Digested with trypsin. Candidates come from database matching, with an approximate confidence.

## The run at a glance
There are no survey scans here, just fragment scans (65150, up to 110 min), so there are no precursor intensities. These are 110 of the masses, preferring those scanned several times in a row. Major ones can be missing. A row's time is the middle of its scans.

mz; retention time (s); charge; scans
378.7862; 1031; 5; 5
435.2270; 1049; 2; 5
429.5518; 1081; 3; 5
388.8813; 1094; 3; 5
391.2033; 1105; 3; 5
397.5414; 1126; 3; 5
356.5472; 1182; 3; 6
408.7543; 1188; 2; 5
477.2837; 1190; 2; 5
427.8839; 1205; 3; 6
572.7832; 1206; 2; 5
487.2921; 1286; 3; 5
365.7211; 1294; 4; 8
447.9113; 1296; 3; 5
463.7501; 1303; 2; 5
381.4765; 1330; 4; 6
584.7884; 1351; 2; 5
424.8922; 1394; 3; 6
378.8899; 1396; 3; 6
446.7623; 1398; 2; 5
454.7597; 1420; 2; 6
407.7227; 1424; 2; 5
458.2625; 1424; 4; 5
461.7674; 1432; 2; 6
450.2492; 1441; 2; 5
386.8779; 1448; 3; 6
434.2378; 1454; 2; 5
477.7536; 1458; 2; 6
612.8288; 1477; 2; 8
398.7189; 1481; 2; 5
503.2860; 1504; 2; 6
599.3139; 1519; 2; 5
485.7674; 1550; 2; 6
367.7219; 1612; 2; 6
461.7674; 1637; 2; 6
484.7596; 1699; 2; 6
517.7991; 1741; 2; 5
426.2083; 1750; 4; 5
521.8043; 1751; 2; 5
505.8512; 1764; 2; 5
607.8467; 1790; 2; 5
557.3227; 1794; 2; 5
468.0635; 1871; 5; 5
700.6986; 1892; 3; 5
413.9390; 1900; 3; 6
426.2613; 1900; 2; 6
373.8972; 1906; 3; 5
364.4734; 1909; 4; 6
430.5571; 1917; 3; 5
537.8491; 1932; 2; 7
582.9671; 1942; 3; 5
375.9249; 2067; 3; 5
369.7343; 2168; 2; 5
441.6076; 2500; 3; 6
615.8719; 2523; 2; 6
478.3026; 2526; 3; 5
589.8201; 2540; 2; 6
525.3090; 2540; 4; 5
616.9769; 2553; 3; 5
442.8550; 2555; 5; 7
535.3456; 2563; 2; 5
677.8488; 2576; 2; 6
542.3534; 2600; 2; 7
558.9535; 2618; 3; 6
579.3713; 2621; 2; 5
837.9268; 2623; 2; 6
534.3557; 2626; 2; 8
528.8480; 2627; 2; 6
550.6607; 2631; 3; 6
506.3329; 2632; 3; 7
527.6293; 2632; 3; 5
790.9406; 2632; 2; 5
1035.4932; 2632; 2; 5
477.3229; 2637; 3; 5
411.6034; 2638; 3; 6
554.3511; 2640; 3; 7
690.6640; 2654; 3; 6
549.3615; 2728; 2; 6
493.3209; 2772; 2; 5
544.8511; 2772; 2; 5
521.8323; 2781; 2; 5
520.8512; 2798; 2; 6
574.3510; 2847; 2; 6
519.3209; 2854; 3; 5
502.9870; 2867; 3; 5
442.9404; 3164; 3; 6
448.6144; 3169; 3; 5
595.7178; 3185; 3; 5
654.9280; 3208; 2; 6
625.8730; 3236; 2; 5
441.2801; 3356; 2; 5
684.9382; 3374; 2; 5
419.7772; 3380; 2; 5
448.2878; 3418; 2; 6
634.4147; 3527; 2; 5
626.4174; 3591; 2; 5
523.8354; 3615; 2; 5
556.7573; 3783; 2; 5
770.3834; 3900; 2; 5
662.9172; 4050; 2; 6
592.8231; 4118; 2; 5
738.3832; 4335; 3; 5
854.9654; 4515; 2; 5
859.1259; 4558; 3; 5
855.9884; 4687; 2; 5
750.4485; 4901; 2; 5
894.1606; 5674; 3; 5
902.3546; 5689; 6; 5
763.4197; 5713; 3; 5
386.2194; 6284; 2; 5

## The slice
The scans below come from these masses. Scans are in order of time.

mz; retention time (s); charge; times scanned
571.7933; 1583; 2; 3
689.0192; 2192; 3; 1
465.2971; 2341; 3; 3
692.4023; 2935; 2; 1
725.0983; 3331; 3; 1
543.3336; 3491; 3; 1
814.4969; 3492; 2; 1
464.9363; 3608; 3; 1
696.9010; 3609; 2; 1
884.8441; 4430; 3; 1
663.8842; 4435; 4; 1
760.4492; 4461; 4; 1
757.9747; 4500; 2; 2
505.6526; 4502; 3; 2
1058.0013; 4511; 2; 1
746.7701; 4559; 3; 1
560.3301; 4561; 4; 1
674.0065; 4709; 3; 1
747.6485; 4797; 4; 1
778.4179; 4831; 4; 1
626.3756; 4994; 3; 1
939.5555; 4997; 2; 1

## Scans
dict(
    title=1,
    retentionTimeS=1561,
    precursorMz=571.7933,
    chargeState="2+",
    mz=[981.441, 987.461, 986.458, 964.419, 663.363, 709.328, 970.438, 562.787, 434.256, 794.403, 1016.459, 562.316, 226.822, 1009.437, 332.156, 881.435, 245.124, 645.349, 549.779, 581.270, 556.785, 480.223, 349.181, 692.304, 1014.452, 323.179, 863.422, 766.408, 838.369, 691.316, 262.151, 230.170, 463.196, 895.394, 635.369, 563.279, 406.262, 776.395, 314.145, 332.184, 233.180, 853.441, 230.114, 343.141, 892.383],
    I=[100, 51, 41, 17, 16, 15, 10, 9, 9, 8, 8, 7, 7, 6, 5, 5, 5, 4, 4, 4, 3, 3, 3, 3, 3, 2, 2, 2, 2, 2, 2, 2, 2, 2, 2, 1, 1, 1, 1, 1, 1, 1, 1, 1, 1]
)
What each peak is:
245.124,y_2-17
262.151,y_2
332.156,y_3-17
349.181,y_3
406.262,a_1
434.256,b_1
463.196,y_4-17
480.223,y_4
562.316,b_2
562.787,prec-18(2+)
563.279,prec-17(2+)
581.270,y_5
635.369,a_3
645.349,b_3-18
663.363,b_3
691.316,y_6-18
692.304,y_6-17
709.328,y_6
766.408,a_4
776.395,b_4-18
794.403,b_4
853.441,a_5
863.422,b_5-18
881.435,b_5
Proposed peptide: [TMTpro]-EQTMSSR [secure]

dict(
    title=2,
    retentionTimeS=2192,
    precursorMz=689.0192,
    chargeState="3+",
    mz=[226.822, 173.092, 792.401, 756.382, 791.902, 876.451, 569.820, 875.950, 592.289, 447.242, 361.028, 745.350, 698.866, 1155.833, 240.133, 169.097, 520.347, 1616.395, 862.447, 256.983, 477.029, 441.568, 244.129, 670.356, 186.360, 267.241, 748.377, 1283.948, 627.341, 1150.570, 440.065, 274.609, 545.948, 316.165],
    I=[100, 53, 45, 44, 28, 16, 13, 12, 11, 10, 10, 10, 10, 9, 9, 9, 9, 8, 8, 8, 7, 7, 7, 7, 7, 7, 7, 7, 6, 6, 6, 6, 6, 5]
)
What each peak is:
173.092,y_2
240.133,int. APA
244.129,y_3
569.820,b_5(2+)
592.289,b_3
670.356,b_7(2+)
698.866,b_8(2+)
756.382,b_9(2+)
791.902,b_10(2+)
792.401,b_10(2+)+i
875.950,b_12(2+)
876.451,b_12(2+)+i
Proposed peptide: [TMTpro]-GDDNK[TMTpro]NSGDAPAAAPG [secure]

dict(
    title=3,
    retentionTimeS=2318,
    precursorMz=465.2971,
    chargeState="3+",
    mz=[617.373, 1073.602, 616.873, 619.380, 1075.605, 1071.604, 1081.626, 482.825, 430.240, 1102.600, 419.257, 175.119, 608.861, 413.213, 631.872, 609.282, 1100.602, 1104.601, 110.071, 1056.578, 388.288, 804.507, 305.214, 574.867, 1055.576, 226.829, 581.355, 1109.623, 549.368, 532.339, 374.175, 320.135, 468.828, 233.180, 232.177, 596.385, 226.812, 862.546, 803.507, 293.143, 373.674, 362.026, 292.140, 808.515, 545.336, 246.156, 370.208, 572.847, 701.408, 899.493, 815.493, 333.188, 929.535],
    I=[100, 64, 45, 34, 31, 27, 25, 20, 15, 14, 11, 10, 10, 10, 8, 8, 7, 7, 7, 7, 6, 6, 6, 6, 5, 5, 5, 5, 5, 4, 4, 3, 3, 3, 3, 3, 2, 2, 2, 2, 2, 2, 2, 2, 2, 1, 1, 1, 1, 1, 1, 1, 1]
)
What each peak is:
175.119,y_1
246.156,y_2
305.214,intact tag
333.188,y_3
413.213,y_4-17
419.257,b_1
430.240,y_4
482.825,b_3(2+)
532.339,b_2
574.867,b_5(2+)
862.546,y_5
Proposed peptide: [TMTpro]-NLK[TMTpro]PSAR [probable]

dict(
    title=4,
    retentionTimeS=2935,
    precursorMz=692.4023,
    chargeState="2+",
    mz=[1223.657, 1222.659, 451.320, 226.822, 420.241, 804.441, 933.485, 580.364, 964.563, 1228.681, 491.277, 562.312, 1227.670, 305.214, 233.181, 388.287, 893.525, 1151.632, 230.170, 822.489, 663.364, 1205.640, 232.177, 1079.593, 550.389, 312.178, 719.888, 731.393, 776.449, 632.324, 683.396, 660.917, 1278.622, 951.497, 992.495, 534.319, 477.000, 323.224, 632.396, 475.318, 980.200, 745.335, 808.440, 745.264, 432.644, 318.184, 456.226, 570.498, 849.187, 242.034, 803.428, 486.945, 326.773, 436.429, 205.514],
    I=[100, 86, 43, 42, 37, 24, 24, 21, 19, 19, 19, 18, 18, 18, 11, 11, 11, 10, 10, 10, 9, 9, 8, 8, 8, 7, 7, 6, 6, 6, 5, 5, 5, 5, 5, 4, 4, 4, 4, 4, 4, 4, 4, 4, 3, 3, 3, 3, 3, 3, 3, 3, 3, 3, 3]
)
What each peak is:
305.214,intact tag
420.241,b_1
451.320,y_1
491.277,b_2
534.319,a_3
562.312,b_3
580.364,y_2
683.396,prec-18(2+)
776.449,a_5
804.441,b_5
822.489,y_4
893.525,y_5
933.485,b_6
964.563,y_6
Proposed peptide: [TMTpro]-DAAELEK[TMTpro] [secure]

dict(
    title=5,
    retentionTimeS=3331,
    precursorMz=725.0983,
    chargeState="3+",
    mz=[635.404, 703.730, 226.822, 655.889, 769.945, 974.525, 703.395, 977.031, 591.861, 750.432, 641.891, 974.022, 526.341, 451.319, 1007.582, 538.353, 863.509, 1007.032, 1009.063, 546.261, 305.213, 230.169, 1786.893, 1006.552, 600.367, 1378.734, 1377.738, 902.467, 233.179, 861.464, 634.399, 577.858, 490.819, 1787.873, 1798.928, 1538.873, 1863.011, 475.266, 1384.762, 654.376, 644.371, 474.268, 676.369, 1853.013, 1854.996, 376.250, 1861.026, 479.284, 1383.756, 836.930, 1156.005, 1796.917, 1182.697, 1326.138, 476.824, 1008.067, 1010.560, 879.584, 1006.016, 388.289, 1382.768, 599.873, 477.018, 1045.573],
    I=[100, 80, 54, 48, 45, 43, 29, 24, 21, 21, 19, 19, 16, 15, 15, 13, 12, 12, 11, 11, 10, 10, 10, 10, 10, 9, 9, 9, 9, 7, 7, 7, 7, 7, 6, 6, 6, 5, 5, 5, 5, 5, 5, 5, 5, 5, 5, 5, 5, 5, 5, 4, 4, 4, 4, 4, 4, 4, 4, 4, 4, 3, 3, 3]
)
What each peak is:
305.213,intact tag
376.250,b_1
451.319,y_1
490.819,b_4(2+)
526.341,b_5(2+)
538.353,y_2
591.861,b_6(2+)
635.404,y_3
655.889,b_7(2+)
750.432,y_4
769.945,b_9(2+)
863.509,y_5
879.584,b_3
1182.697,b_6
1538.873,b_9
Proposed peptide: [TMTpro]-AK[TMTpro]ATAMQIDPSK[TMTpro] [secure]

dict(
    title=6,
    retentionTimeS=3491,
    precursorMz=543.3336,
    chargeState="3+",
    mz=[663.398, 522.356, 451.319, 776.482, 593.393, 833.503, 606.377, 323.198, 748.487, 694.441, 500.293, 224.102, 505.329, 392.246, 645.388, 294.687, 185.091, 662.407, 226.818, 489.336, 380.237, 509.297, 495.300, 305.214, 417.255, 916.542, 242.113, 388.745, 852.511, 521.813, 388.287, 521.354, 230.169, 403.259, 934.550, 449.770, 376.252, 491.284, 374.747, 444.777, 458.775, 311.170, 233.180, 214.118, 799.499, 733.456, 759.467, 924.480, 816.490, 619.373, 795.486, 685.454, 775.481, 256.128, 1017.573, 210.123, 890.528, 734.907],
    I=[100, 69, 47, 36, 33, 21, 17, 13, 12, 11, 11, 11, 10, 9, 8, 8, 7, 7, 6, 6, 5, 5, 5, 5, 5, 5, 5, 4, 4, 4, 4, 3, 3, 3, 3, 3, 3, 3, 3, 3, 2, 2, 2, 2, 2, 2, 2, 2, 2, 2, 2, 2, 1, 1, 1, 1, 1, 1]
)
What each peak is:
305.214,intact tag
392.246,b_1
451.319,y_1
505.329,b_2
522.356,y_2
593.393,y_3
606.377,b_3
645.388,b_4-18
663.398,b_4
694.441,y_4
748.487,a_5
776.482,b_5
795.486,y_5
833.503,b_6
852.511,y_6
916.542,b_7-18
934.550,b_7
Proposed peptide: [TMTpro]-SLTGIGTTAAK[TMTpro] [secure]

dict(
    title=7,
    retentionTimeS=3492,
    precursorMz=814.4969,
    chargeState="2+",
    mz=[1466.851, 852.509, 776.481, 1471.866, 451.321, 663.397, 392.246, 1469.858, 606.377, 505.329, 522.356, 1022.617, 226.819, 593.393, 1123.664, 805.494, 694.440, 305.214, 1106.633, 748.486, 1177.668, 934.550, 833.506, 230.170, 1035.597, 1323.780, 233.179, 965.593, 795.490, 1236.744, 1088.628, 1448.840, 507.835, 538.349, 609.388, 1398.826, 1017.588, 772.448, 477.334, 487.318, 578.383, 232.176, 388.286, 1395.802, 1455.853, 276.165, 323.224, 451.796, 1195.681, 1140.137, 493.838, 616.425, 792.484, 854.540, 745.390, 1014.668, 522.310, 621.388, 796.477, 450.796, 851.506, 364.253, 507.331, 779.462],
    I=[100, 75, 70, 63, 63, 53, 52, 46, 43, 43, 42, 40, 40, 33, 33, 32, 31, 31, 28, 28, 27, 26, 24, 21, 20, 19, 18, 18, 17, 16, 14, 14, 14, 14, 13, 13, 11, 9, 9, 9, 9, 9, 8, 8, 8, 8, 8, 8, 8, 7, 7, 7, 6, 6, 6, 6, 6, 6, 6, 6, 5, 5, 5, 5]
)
The same neutral mass as scan 6, at another charge and at about the same time. Shared peaks include that scan's b_6, b_7, y_1, y_2, y_3, y_4, y_5 and y_6.
What each peak is:
305.214,intact tag
364.253,a_1
392.246,b_1
451.321,y_1
477.334,a_2
487.318,b_2-18
505.329,b_2
522.356,y_2
578.383,a_3
593.393,y_3
606.377,b_3
663.397,b_4
694.440,y_4
748.486,a_5
776.481,b_5
795.490,y_5
805.494,prec-18(2+)
833.506,b_6
852.509,y_6
934.550,b_7
965.593,y_7
1017.588,b_8-18
1022.617,y_8
1035.597,b_8
1088.628,b_9-18
1106.633,b_9
1123.664,y_9
1177.668,b_10
1236.744,y_10
Proposed peptide: [TMTpro]-SLTGIGTTAAK[TMTpro] [secure]

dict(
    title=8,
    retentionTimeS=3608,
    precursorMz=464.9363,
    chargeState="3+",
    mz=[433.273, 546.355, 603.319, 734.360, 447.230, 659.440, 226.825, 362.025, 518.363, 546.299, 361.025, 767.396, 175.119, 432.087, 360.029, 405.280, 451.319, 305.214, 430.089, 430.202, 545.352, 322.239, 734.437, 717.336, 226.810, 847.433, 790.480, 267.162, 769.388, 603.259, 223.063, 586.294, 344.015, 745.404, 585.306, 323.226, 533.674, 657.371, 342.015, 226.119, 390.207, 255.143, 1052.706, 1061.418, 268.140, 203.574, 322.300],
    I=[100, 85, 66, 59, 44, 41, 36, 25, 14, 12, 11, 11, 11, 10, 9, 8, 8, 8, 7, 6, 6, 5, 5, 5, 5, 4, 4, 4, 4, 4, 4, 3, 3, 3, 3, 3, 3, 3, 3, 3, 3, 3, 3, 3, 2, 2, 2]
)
What each peak is:
175.119,y_1
305.214,intact tag
390.207,y_3
405.280,a_1
430.202,y_4-17
433.273,b_1
447.230,y_4
518.363,a_2
546.299,y_5
546.355,b_2
585.306,y_6-18
586.294,y_6-17
603.319,y_6
659.440,b_3
717.336,y_7-17
734.360,y_7
790.480,b_4
Proposed peptide: [TMTpro]-QILMGVGSQR [secure]

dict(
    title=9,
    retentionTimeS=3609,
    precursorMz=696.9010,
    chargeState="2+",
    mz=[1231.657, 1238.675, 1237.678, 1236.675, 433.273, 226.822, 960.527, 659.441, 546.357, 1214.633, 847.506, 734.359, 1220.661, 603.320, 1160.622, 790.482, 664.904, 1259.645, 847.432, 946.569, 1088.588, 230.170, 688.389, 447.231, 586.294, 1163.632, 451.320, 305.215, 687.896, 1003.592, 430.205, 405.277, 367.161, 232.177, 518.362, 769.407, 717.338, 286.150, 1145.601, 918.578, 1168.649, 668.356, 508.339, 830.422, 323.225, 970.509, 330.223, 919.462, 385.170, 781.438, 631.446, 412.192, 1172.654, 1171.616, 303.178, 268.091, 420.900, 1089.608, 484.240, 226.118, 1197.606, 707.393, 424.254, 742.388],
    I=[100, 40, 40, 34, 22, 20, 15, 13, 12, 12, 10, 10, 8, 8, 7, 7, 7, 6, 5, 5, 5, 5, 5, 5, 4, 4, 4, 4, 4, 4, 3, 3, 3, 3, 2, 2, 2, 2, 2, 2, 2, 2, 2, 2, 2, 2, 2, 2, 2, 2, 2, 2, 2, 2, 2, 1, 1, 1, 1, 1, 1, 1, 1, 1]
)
The same neutral mass as scan 8, in a different charge state and at about the same time. Recurring here: scan 8's b_1, b_2, b_3, b_4, y_4, y_6 and y_7.
What each peak is:
286.150,y_2-17
303.178,y_2
305.215,intact tag
405.277,a_1
430.205,y_4-17
433.273,b_1
447.231,y_4
518.362,a_2
546.357,b_2
586.294,y_6-17
603.320,y_6
631.446,a_3
659.441,b_3
687.896,prec-18(2+)
688.389,prec-17(2+)
717.338,y_7-17
734.359,y_7
790.482,b_4
830.422,y_8-17
847.506,b_5
918.578,a_6
946.569,b_6
960.527,y_9
1003.592,b_7
Proposed peptide: [TMTpro]-QILMGVGSQR [secure]

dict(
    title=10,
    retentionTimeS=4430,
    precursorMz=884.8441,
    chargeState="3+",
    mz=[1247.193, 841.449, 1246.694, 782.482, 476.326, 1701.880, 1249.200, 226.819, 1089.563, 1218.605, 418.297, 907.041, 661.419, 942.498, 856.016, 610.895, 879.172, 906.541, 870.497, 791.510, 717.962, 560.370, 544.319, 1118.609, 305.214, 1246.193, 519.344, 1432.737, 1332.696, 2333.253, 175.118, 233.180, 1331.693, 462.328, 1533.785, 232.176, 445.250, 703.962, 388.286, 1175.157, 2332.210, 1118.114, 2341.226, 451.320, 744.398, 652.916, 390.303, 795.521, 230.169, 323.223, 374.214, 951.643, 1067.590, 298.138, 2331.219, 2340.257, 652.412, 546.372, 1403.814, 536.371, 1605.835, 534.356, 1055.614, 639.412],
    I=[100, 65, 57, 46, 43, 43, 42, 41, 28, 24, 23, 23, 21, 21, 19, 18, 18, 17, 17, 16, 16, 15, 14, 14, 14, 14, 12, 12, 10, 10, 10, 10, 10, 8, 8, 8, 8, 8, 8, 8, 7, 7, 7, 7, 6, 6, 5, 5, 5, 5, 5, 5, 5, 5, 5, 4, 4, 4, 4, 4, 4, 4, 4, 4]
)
What each peak is:
175.118,y_1
298.138,int. PAE
305.214,intact tag
374.214,y_3
390.303,a_1
418.297,b_1
445.250,y_4
476.326,b_3(2+)
519.344,b_2
534.356,int. TK[TMTpro]
544.319,y_5
560.370,b_5(2+)
610.895,b_6(2+)
652.412,b_7-18(2+)
652.916,b_7-18(2+)+i
661.419,b_7(2+)
717.962,b_8(2+)
744.398,y_7
782.482,b_9(2+)
841.449,y_8
856.016,b_10(2+)
879.172,prec-17(3+)
906.541,b_11(2+)
907.041,b_11(2+)+i
942.498,y_9
951.643,b_3
1067.590,y_17(2+)
1089.563,y_10
1118.114,y_18(2+)
1118.609,y_18(2+)+i
1218.605,y_11
1331.693,y_12
1332.696,y_12+i
1432.737,y_13
1533.785,y_14
1701.880,y_16
Proposed peptide: [TMTpro]-LTK[TMTpro]PATTLEFTPAEVAAQR [secure]

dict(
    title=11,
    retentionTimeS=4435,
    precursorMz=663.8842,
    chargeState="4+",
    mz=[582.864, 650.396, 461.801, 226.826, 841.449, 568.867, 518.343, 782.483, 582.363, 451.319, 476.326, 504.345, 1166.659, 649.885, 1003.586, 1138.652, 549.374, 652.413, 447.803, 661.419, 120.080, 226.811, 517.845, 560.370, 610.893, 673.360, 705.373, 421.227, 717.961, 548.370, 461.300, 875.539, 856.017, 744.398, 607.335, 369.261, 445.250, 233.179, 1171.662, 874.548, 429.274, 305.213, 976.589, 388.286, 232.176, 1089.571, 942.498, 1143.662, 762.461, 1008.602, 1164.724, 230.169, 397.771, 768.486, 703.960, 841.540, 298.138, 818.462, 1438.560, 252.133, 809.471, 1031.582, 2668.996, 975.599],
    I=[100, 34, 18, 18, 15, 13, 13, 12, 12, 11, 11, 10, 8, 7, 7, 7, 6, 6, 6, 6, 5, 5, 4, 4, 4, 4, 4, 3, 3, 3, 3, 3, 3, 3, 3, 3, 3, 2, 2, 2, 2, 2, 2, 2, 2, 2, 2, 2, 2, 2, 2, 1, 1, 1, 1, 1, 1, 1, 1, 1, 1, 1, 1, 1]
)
Same neutral mass as scan 10, at another charge and at about the same time. Recurring here: that scan's b_8(2+), b_9(2+), b_10(2+), y_4, y_7, y_8, y_9 and y_10.
What each peak is:
120.080,immonium F
298.138,int. PAE
305.213,intact tag
421.227,y_8(2+)
445.250,y_4
476.326,b_3(2+)
560.370,b_5(2+)
610.893,b_6(2+)
652.413,b_7-18(2+)
661.419,b_7(2+)
673.360,y_6
717.961,b_8(2+)
744.398,y_7
782.483,b_9(2+)
841.449,y_8
856.017,b_10(2+)
942.498,y_9
1089.571,y_10
Proposed peptide: [TMTpro]-LTK[TMTpro]PATTLEFTPAEVAAQR [secure]

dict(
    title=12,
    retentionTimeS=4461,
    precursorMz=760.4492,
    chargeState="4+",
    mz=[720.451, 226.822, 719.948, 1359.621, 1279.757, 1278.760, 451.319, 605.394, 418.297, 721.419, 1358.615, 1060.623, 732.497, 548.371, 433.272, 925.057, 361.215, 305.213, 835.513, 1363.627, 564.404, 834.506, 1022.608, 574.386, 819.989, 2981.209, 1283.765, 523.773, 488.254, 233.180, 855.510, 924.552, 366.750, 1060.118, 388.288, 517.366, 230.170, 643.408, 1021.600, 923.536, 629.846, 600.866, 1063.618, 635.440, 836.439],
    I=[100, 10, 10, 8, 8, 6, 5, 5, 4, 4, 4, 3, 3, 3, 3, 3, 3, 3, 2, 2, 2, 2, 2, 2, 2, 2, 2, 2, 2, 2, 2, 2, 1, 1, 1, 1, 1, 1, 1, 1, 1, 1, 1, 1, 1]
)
What each peak is:
305.213,intact tag
366.750,y_4(2+)
418.297,b_1
451.319,y_1
564.404,y_2
574.386,b_3
635.440,y_3
721.419,b_4
732.497,y_4
834.506,b_5
855.510,b_11(2+)
925.057,y_12(2+)
Proposed peptide: [TMTpro]-IGVM[Oxidation]IEVGASK[TMTpro]PEAVSNPALK[TMTpro] [probable]

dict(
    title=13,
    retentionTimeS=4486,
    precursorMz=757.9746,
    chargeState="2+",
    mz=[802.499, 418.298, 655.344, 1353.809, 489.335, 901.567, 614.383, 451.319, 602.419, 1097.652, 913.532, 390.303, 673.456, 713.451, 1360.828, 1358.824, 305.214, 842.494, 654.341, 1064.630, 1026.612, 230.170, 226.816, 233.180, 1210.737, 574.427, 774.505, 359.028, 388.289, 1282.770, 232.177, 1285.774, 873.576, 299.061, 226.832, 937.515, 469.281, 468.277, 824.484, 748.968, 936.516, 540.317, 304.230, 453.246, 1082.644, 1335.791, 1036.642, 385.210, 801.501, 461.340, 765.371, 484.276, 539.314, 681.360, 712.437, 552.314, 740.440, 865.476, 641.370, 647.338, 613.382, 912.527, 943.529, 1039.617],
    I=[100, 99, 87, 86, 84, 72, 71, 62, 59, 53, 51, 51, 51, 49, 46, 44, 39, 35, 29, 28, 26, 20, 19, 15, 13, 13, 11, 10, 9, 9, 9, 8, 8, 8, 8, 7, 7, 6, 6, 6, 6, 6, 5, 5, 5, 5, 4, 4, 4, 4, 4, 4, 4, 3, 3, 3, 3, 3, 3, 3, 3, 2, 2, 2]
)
What each peak is:
305.214,intact tag
385.210,int. ALAE
390.303,a_1
418.298,b_1
451.319,y_1
461.340,a_2
489.335,b_2
574.427,a_3
602.419,b_3
614.383,y_2
673.456,b_4
713.451,y_3
748.968,prec-18(2+)
774.505,a_5
802.499,b_5
824.484,y_4-18
842.494,y_4
873.576,a_6
901.567,b_6
913.532,y_5
1026.612,y_6
1036.642,a_7
1064.630,b_7
1097.652,y_7
Proposed peptide: [TMTpro]-IALAEVYK[TMTpro] [secure]

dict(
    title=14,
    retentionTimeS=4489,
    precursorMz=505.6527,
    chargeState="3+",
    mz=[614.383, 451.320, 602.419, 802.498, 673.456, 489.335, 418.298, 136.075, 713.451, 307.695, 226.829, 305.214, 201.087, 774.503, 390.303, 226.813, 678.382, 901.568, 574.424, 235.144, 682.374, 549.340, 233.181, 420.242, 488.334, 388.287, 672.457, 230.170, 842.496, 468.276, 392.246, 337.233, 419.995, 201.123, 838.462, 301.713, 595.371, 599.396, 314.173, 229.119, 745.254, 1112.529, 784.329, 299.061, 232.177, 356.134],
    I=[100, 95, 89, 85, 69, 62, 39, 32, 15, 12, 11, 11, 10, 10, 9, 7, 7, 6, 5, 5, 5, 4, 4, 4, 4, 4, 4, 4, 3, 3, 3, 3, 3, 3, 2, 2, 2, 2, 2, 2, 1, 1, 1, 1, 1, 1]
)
Same neutral mass as scan 13, in a different charge state and at about the same time. The peaks in common include scan 13's b_3, b_4, b_5, b_6, y_1, y_2, y_3 and y_4.
What each peak is:
136.075,immonium Y
201.087,int. AE
201.123,int. EV-28
229.119,int. EV
305.214,intact tag
307.695,y_2(2+)
314.173,int. LAE
390.303,a_1
418.298,b_1
451.320,y_1
489.335,b_2
574.424,a_3
602.419,b_3
614.383,y_2
673.456,b_4
713.451,y_3
774.503,a_5
802.498,b_5
842.496,y_4
901.568,b_6
Proposed peptide: [TMTpro]-IALAEVYK[TMTpro] [secure]

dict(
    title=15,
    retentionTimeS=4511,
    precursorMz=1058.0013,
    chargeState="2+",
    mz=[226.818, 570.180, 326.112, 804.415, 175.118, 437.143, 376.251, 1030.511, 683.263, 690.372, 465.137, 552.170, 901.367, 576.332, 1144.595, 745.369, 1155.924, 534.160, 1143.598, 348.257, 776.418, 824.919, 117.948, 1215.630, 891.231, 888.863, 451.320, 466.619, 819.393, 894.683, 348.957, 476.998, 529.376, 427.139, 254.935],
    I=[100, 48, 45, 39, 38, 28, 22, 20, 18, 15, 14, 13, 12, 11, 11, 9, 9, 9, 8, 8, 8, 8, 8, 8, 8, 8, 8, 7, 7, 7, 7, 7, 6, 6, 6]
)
What each peak is:
175.118,y_1
326.112,y_2
348.257,a_1
376.251,b_1
437.143,y_3-18
552.170,y_4-18
570.180,y_4
576.332,b_3
683.263,y_5
690.372,b_4
776.418,a_5
804.415,b_5
901.367,y_7
1030.511,b_7
1143.598,b_8
1144.595,b_8+i
Proposed peptide: [TMTpro]-AAENNPELAAFIDEC[Trioxidation]R [probable]

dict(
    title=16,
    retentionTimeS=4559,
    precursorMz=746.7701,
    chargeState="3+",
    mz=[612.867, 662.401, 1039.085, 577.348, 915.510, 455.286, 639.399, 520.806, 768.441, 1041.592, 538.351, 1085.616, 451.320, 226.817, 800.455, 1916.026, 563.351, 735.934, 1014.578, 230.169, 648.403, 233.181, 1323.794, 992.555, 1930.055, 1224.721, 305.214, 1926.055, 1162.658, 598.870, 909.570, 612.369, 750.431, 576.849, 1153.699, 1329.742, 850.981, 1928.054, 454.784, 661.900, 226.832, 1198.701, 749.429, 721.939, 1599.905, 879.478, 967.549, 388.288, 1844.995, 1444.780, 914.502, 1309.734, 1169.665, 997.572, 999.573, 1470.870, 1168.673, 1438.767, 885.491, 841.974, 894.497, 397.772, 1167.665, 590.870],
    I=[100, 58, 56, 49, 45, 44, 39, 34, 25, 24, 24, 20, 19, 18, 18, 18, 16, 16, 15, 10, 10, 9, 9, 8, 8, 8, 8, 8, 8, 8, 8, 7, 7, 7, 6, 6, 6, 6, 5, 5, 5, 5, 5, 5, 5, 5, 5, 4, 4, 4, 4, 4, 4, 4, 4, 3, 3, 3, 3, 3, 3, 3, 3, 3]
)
What each peak is:
305.214,intact tag
397.772,b_2(2+)
451.320,y_1
455.286,b_3(2+)
520.806,b_4(2+)
538.351,y_2
577.348,b_5(2+)
612.867,b_6(2+)
639.399,y_3
662.401,b_7(2+)
735.934,b_8(2+)
750.431,y_4-18
768.441,y_4
800.455,b_9(2+)
841.974,b_10-18(2+)
850.981,b_10(2+)
885.491,b_11-18(2+)
894.497,b_11(2+)
909.570,b_3
915.510,y_5
1014.578,y_6
1085.616,y_7
1153.699,b_5
1198.701,y_8
1224.721,b_6
1323.794,b_7
1329.742,y_9
1470.870,b_8
1599.905,b_9
Proposed peptide: [TMTpro]-GK[TMTpro]DMIAVFETSK[TMTpro] [secure]

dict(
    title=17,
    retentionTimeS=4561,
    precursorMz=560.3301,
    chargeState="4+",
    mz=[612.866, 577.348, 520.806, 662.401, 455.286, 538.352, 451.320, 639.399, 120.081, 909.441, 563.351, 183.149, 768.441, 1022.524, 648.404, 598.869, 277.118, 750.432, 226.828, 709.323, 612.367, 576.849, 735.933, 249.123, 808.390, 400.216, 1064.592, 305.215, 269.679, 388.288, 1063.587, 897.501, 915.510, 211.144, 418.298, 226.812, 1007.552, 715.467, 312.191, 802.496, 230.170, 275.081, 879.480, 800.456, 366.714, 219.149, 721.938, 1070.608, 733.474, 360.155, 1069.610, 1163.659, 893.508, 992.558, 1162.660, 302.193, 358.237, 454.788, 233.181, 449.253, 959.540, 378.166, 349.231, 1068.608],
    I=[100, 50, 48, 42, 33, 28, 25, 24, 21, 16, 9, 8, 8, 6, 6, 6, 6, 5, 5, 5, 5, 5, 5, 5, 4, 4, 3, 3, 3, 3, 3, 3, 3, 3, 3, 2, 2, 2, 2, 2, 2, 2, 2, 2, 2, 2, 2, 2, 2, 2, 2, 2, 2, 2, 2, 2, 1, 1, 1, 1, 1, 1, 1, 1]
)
Same neutral mass as scan 16, in a different charge state and at about the same time. Shared peaks include scan 16's b_7(2+), b_8(2+), b_9(2+), y_1, y_2, y_3, y_4 and y_5.
What each peak is:
120.081,immonium F
249.123,int. FE-28
269.679,y_2(2+)
277.118,int. FE
305.215,intact tag
360.155,int. FET-18
378.166,int. FET
449.253,y_5-18(2+)
451.320,y_1
455.286,b_3(2+)
520.806,b_4(2+)
538.352,y_2
577.348,b_5(2+)
612.866,b_6(2+)
639.399,y_3
662.401,b_7(2+)
735.933,b_8(2+)
750.432,y_4-18
768.441,y_4
800.456,b_9(2+)
897.501,y_5-18
915.510,y_5
Proposed peptide: [TMTpro]-GK[TMTpro]DMIAVFETSK[TMTpro] [secure]

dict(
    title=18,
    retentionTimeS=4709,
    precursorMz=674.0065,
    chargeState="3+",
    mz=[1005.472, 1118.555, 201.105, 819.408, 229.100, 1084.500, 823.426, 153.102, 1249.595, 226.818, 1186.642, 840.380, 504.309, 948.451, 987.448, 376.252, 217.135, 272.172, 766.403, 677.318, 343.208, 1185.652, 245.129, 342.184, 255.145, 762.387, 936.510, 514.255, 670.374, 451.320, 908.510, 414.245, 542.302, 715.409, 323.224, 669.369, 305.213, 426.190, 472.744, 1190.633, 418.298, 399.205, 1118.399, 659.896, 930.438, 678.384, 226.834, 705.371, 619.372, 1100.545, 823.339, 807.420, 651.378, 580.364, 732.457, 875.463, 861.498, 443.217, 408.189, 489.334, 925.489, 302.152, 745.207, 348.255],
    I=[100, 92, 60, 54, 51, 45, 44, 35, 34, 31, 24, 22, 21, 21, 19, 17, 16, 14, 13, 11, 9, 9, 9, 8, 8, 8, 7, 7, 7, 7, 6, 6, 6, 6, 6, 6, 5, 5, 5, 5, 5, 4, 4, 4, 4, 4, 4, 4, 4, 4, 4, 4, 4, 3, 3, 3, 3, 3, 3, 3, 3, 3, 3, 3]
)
What each peak is:
305.213,intact tag
348.255,a_1
376.252,b_1
408.189,int. PFY
426.190,y_3-17
443.217,y_3
504.309,b_2
514.255,y_4
651.378,b_3
677.318,y_5
766.403,b_4
823.426,b_5
840.380,y_6
908.510,a_6
936.510,b_6
987.448,y_7
1084.500,y_8
Proposed peptide: [TMTpro]-AQFDGIPFYYAHMR [secure]

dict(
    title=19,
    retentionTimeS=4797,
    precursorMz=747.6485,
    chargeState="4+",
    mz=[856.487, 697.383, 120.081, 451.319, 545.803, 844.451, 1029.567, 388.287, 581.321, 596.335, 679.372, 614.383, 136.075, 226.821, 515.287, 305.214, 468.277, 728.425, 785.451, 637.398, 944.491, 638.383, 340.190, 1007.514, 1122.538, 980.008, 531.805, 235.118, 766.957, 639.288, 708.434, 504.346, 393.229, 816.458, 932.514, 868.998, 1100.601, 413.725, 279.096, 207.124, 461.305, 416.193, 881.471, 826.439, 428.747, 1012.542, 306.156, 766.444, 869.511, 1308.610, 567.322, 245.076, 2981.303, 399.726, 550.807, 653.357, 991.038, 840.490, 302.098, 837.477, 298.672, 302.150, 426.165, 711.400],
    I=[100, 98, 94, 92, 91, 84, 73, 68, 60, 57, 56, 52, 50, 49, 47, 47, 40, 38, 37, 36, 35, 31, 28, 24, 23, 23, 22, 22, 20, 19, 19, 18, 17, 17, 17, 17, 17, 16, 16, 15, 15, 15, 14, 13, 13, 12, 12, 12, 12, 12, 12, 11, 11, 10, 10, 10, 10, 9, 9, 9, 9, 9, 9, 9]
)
What each peak is:
120.081,immonium F
136.075,immonium Y
245.076,int. DE
279.096,int. YD
302.098,int. DEG
302.150,int. PGF
305.214,intact tag
416.193,int. PGFN
426.165,int. FYD
451.319,y_1
468.277,b_1
504.346,int. K[TMTpro]A
515.287,y_6(2+)
550.807,y_7(2+)
596.335,b_2
614.383,y_2
637.398,int. GFK[TMTpro]
679.372,b_3-18
697.383,b_3
708.434,int. GFK[TMTpro]A
711.400,y_3-17
728.425,y_3
766.444,int. EGFK[TMTpro]
766.957,y_8(2+)
816.458,a_4
826.439,b_4-18
840.490,y_9(2+)
844.451,b_4
868.998,y_10(2+)
932.514,y_5
944.491,b_10(2+)
980.008,b_11(2+)
991.038,y_12(2+)
1007.514,b_5
1012.542,y_6-17
1029.567,y_6
1100.601,y_7
1122.538,b_6
1308.610,b_8
Proposed peptide: [TMTpro]-YQTFYDEGFK[TMTpro]APGFNYK[TMTpro] [secure]

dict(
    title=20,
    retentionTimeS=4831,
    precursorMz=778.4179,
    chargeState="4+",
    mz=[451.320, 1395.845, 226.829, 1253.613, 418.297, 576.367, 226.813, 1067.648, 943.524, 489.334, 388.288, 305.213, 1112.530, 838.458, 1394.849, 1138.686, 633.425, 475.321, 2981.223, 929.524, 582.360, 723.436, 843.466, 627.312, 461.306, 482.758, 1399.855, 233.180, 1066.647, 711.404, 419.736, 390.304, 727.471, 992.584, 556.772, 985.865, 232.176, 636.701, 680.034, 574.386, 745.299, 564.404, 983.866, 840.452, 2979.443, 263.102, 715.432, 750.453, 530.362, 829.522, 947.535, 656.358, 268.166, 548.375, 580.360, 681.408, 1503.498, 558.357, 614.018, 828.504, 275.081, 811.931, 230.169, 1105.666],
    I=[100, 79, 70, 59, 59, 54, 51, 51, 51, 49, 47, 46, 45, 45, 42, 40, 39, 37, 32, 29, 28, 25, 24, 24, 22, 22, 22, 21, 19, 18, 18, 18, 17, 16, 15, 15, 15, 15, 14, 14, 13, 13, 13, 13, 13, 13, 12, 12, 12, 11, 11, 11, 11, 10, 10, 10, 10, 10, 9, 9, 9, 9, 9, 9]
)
What each peak is:
275.081,int. C[Carbamidomethyl]GG
305.213,intact tag
451.320,y_1
475.321,b_2
548.375,a_3
558.357,b_3-18
576.367,b_3
582.360,y_2
627.312,y_9(2+)
633.425,int. SIK[TMTpro]
711.404,y_3
723.436,b_4
838.458,b_5
840.452,y_4
843.466,y_10(2+)
929.524,b_12(2+)
943.524,y_12(2+)
1112.530,b_8
1253.613,y_9
Proposed peptide: [TMTpro]-GLTFDC[Carbamidomethyl]GGISIK[TMTpro]PGAGMEEMK[TMTpro] [secure]

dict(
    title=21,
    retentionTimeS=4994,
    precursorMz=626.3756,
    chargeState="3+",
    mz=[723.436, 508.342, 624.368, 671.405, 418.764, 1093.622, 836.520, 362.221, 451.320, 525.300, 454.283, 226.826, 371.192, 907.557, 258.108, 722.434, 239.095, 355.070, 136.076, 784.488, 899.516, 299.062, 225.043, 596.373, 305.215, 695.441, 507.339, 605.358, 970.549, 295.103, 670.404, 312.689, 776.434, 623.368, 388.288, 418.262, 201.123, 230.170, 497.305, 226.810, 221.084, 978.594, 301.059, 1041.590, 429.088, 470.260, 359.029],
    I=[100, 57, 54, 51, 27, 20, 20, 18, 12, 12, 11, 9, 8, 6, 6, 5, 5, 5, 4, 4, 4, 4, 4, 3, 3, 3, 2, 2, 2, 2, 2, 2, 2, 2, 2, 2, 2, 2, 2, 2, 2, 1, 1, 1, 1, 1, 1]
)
What each peak is:
136.076,immonium Y
258.108,int. AAD
305.215,intact tag
371.192,int. LAAD
451.320,y_1
497.305,a_2
508.342,y_2
525.300,b_2
596.373,a_3
624.368,b_3
671.405,y_3
695.441,a_4
723.436,b_4
784.488,y_4
836.520,b_5
899.516,y_5
907.557,b_6
970.549,y_6
978.594,b_7
1041.590,y_7
1093.622,b_8
Proposed peptide: [TMTpro]-GYVVLAADIYGK[TMTpro] [probable]

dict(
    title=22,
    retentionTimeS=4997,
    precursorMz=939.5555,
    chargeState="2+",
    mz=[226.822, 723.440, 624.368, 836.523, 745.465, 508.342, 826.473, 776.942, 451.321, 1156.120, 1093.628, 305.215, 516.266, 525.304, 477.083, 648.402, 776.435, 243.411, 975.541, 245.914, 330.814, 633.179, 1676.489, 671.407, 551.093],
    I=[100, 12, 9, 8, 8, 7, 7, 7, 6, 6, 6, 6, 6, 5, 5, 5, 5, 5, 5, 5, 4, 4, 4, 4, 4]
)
What each peak is:
305.215,intact tag
451.321,y_1
508.342,y_2
525.304,b_2
624.368,b_3
671.407,y_3
723.440,b_4
836.523,b_5
1093.628,b_8
Proposed peptide: [TMTpro]-GYVVLAADIYGK[TMTpro] at M+1 [secure]

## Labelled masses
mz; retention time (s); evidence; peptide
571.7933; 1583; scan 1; [TMTpro]-EQTMSSR
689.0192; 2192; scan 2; [TMTpro]-GDDNK[TMTpro]NSGDAPAAAPG
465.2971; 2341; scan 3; [TMTpro]-NLK[TMTpro]PSAR
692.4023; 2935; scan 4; [TMTpro]-DAAELEK[TMTpro]
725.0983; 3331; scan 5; [TMTpro]-AK[TMTpro]ATAMQIDPSK[TMTpro]
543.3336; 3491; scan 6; [TMTpro]-SLTGIGTTAAK[TMTpro]
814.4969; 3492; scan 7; [TMTpro]-SLTGIGTTAAK[TMTpro]
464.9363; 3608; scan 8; [TMTpro]-QILMGVGSQR
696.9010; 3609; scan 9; [TMTpro]-QILMGVGSQR
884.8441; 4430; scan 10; [TMTpro]-LTK[TMTpro]PATTLEFTPAEVAAQR
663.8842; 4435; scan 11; [TMTpro]-LTK[TMTpro]PATTLEFTPAEVAAQR
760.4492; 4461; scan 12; [TMTpro]-IGVM[Oxidation]IEVGASK[TMTpro]PEAVSNPALK[TMTpro]
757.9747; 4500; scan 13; [TMTpro]-IALAEVYK[TMTpro]
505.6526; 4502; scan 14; [TMTpro]-IALAEVYK[TMTpro]
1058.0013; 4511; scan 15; [TMTpro]-AAENNPELAAFIDEC[Trioxidation]R
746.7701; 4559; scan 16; [TMTpro]-GK[TMTpro]DMIAVFETSK[TMTpro]
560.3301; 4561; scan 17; [TMTpro]-GK[TMTpro]DMIAVFETSK[TMTpro]
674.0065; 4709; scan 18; [TMTpro]-AQFDGIPFYYAHMR
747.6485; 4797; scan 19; [TMTpro]-YQTFYDEGFK[TMTpro]APGFNYK[TMTpro]
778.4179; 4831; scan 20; [TMTpro]-GLTFDC[Carbamidomethyl]GGISIK[TMTpro]PGAGMEEMK[TMTpro]
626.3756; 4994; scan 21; [TMTpro]-GYVVLAADIYGK[TMTpro]
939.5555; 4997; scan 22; [TMTpro]-GYVVLAADIYGK[TMTpro] at M+1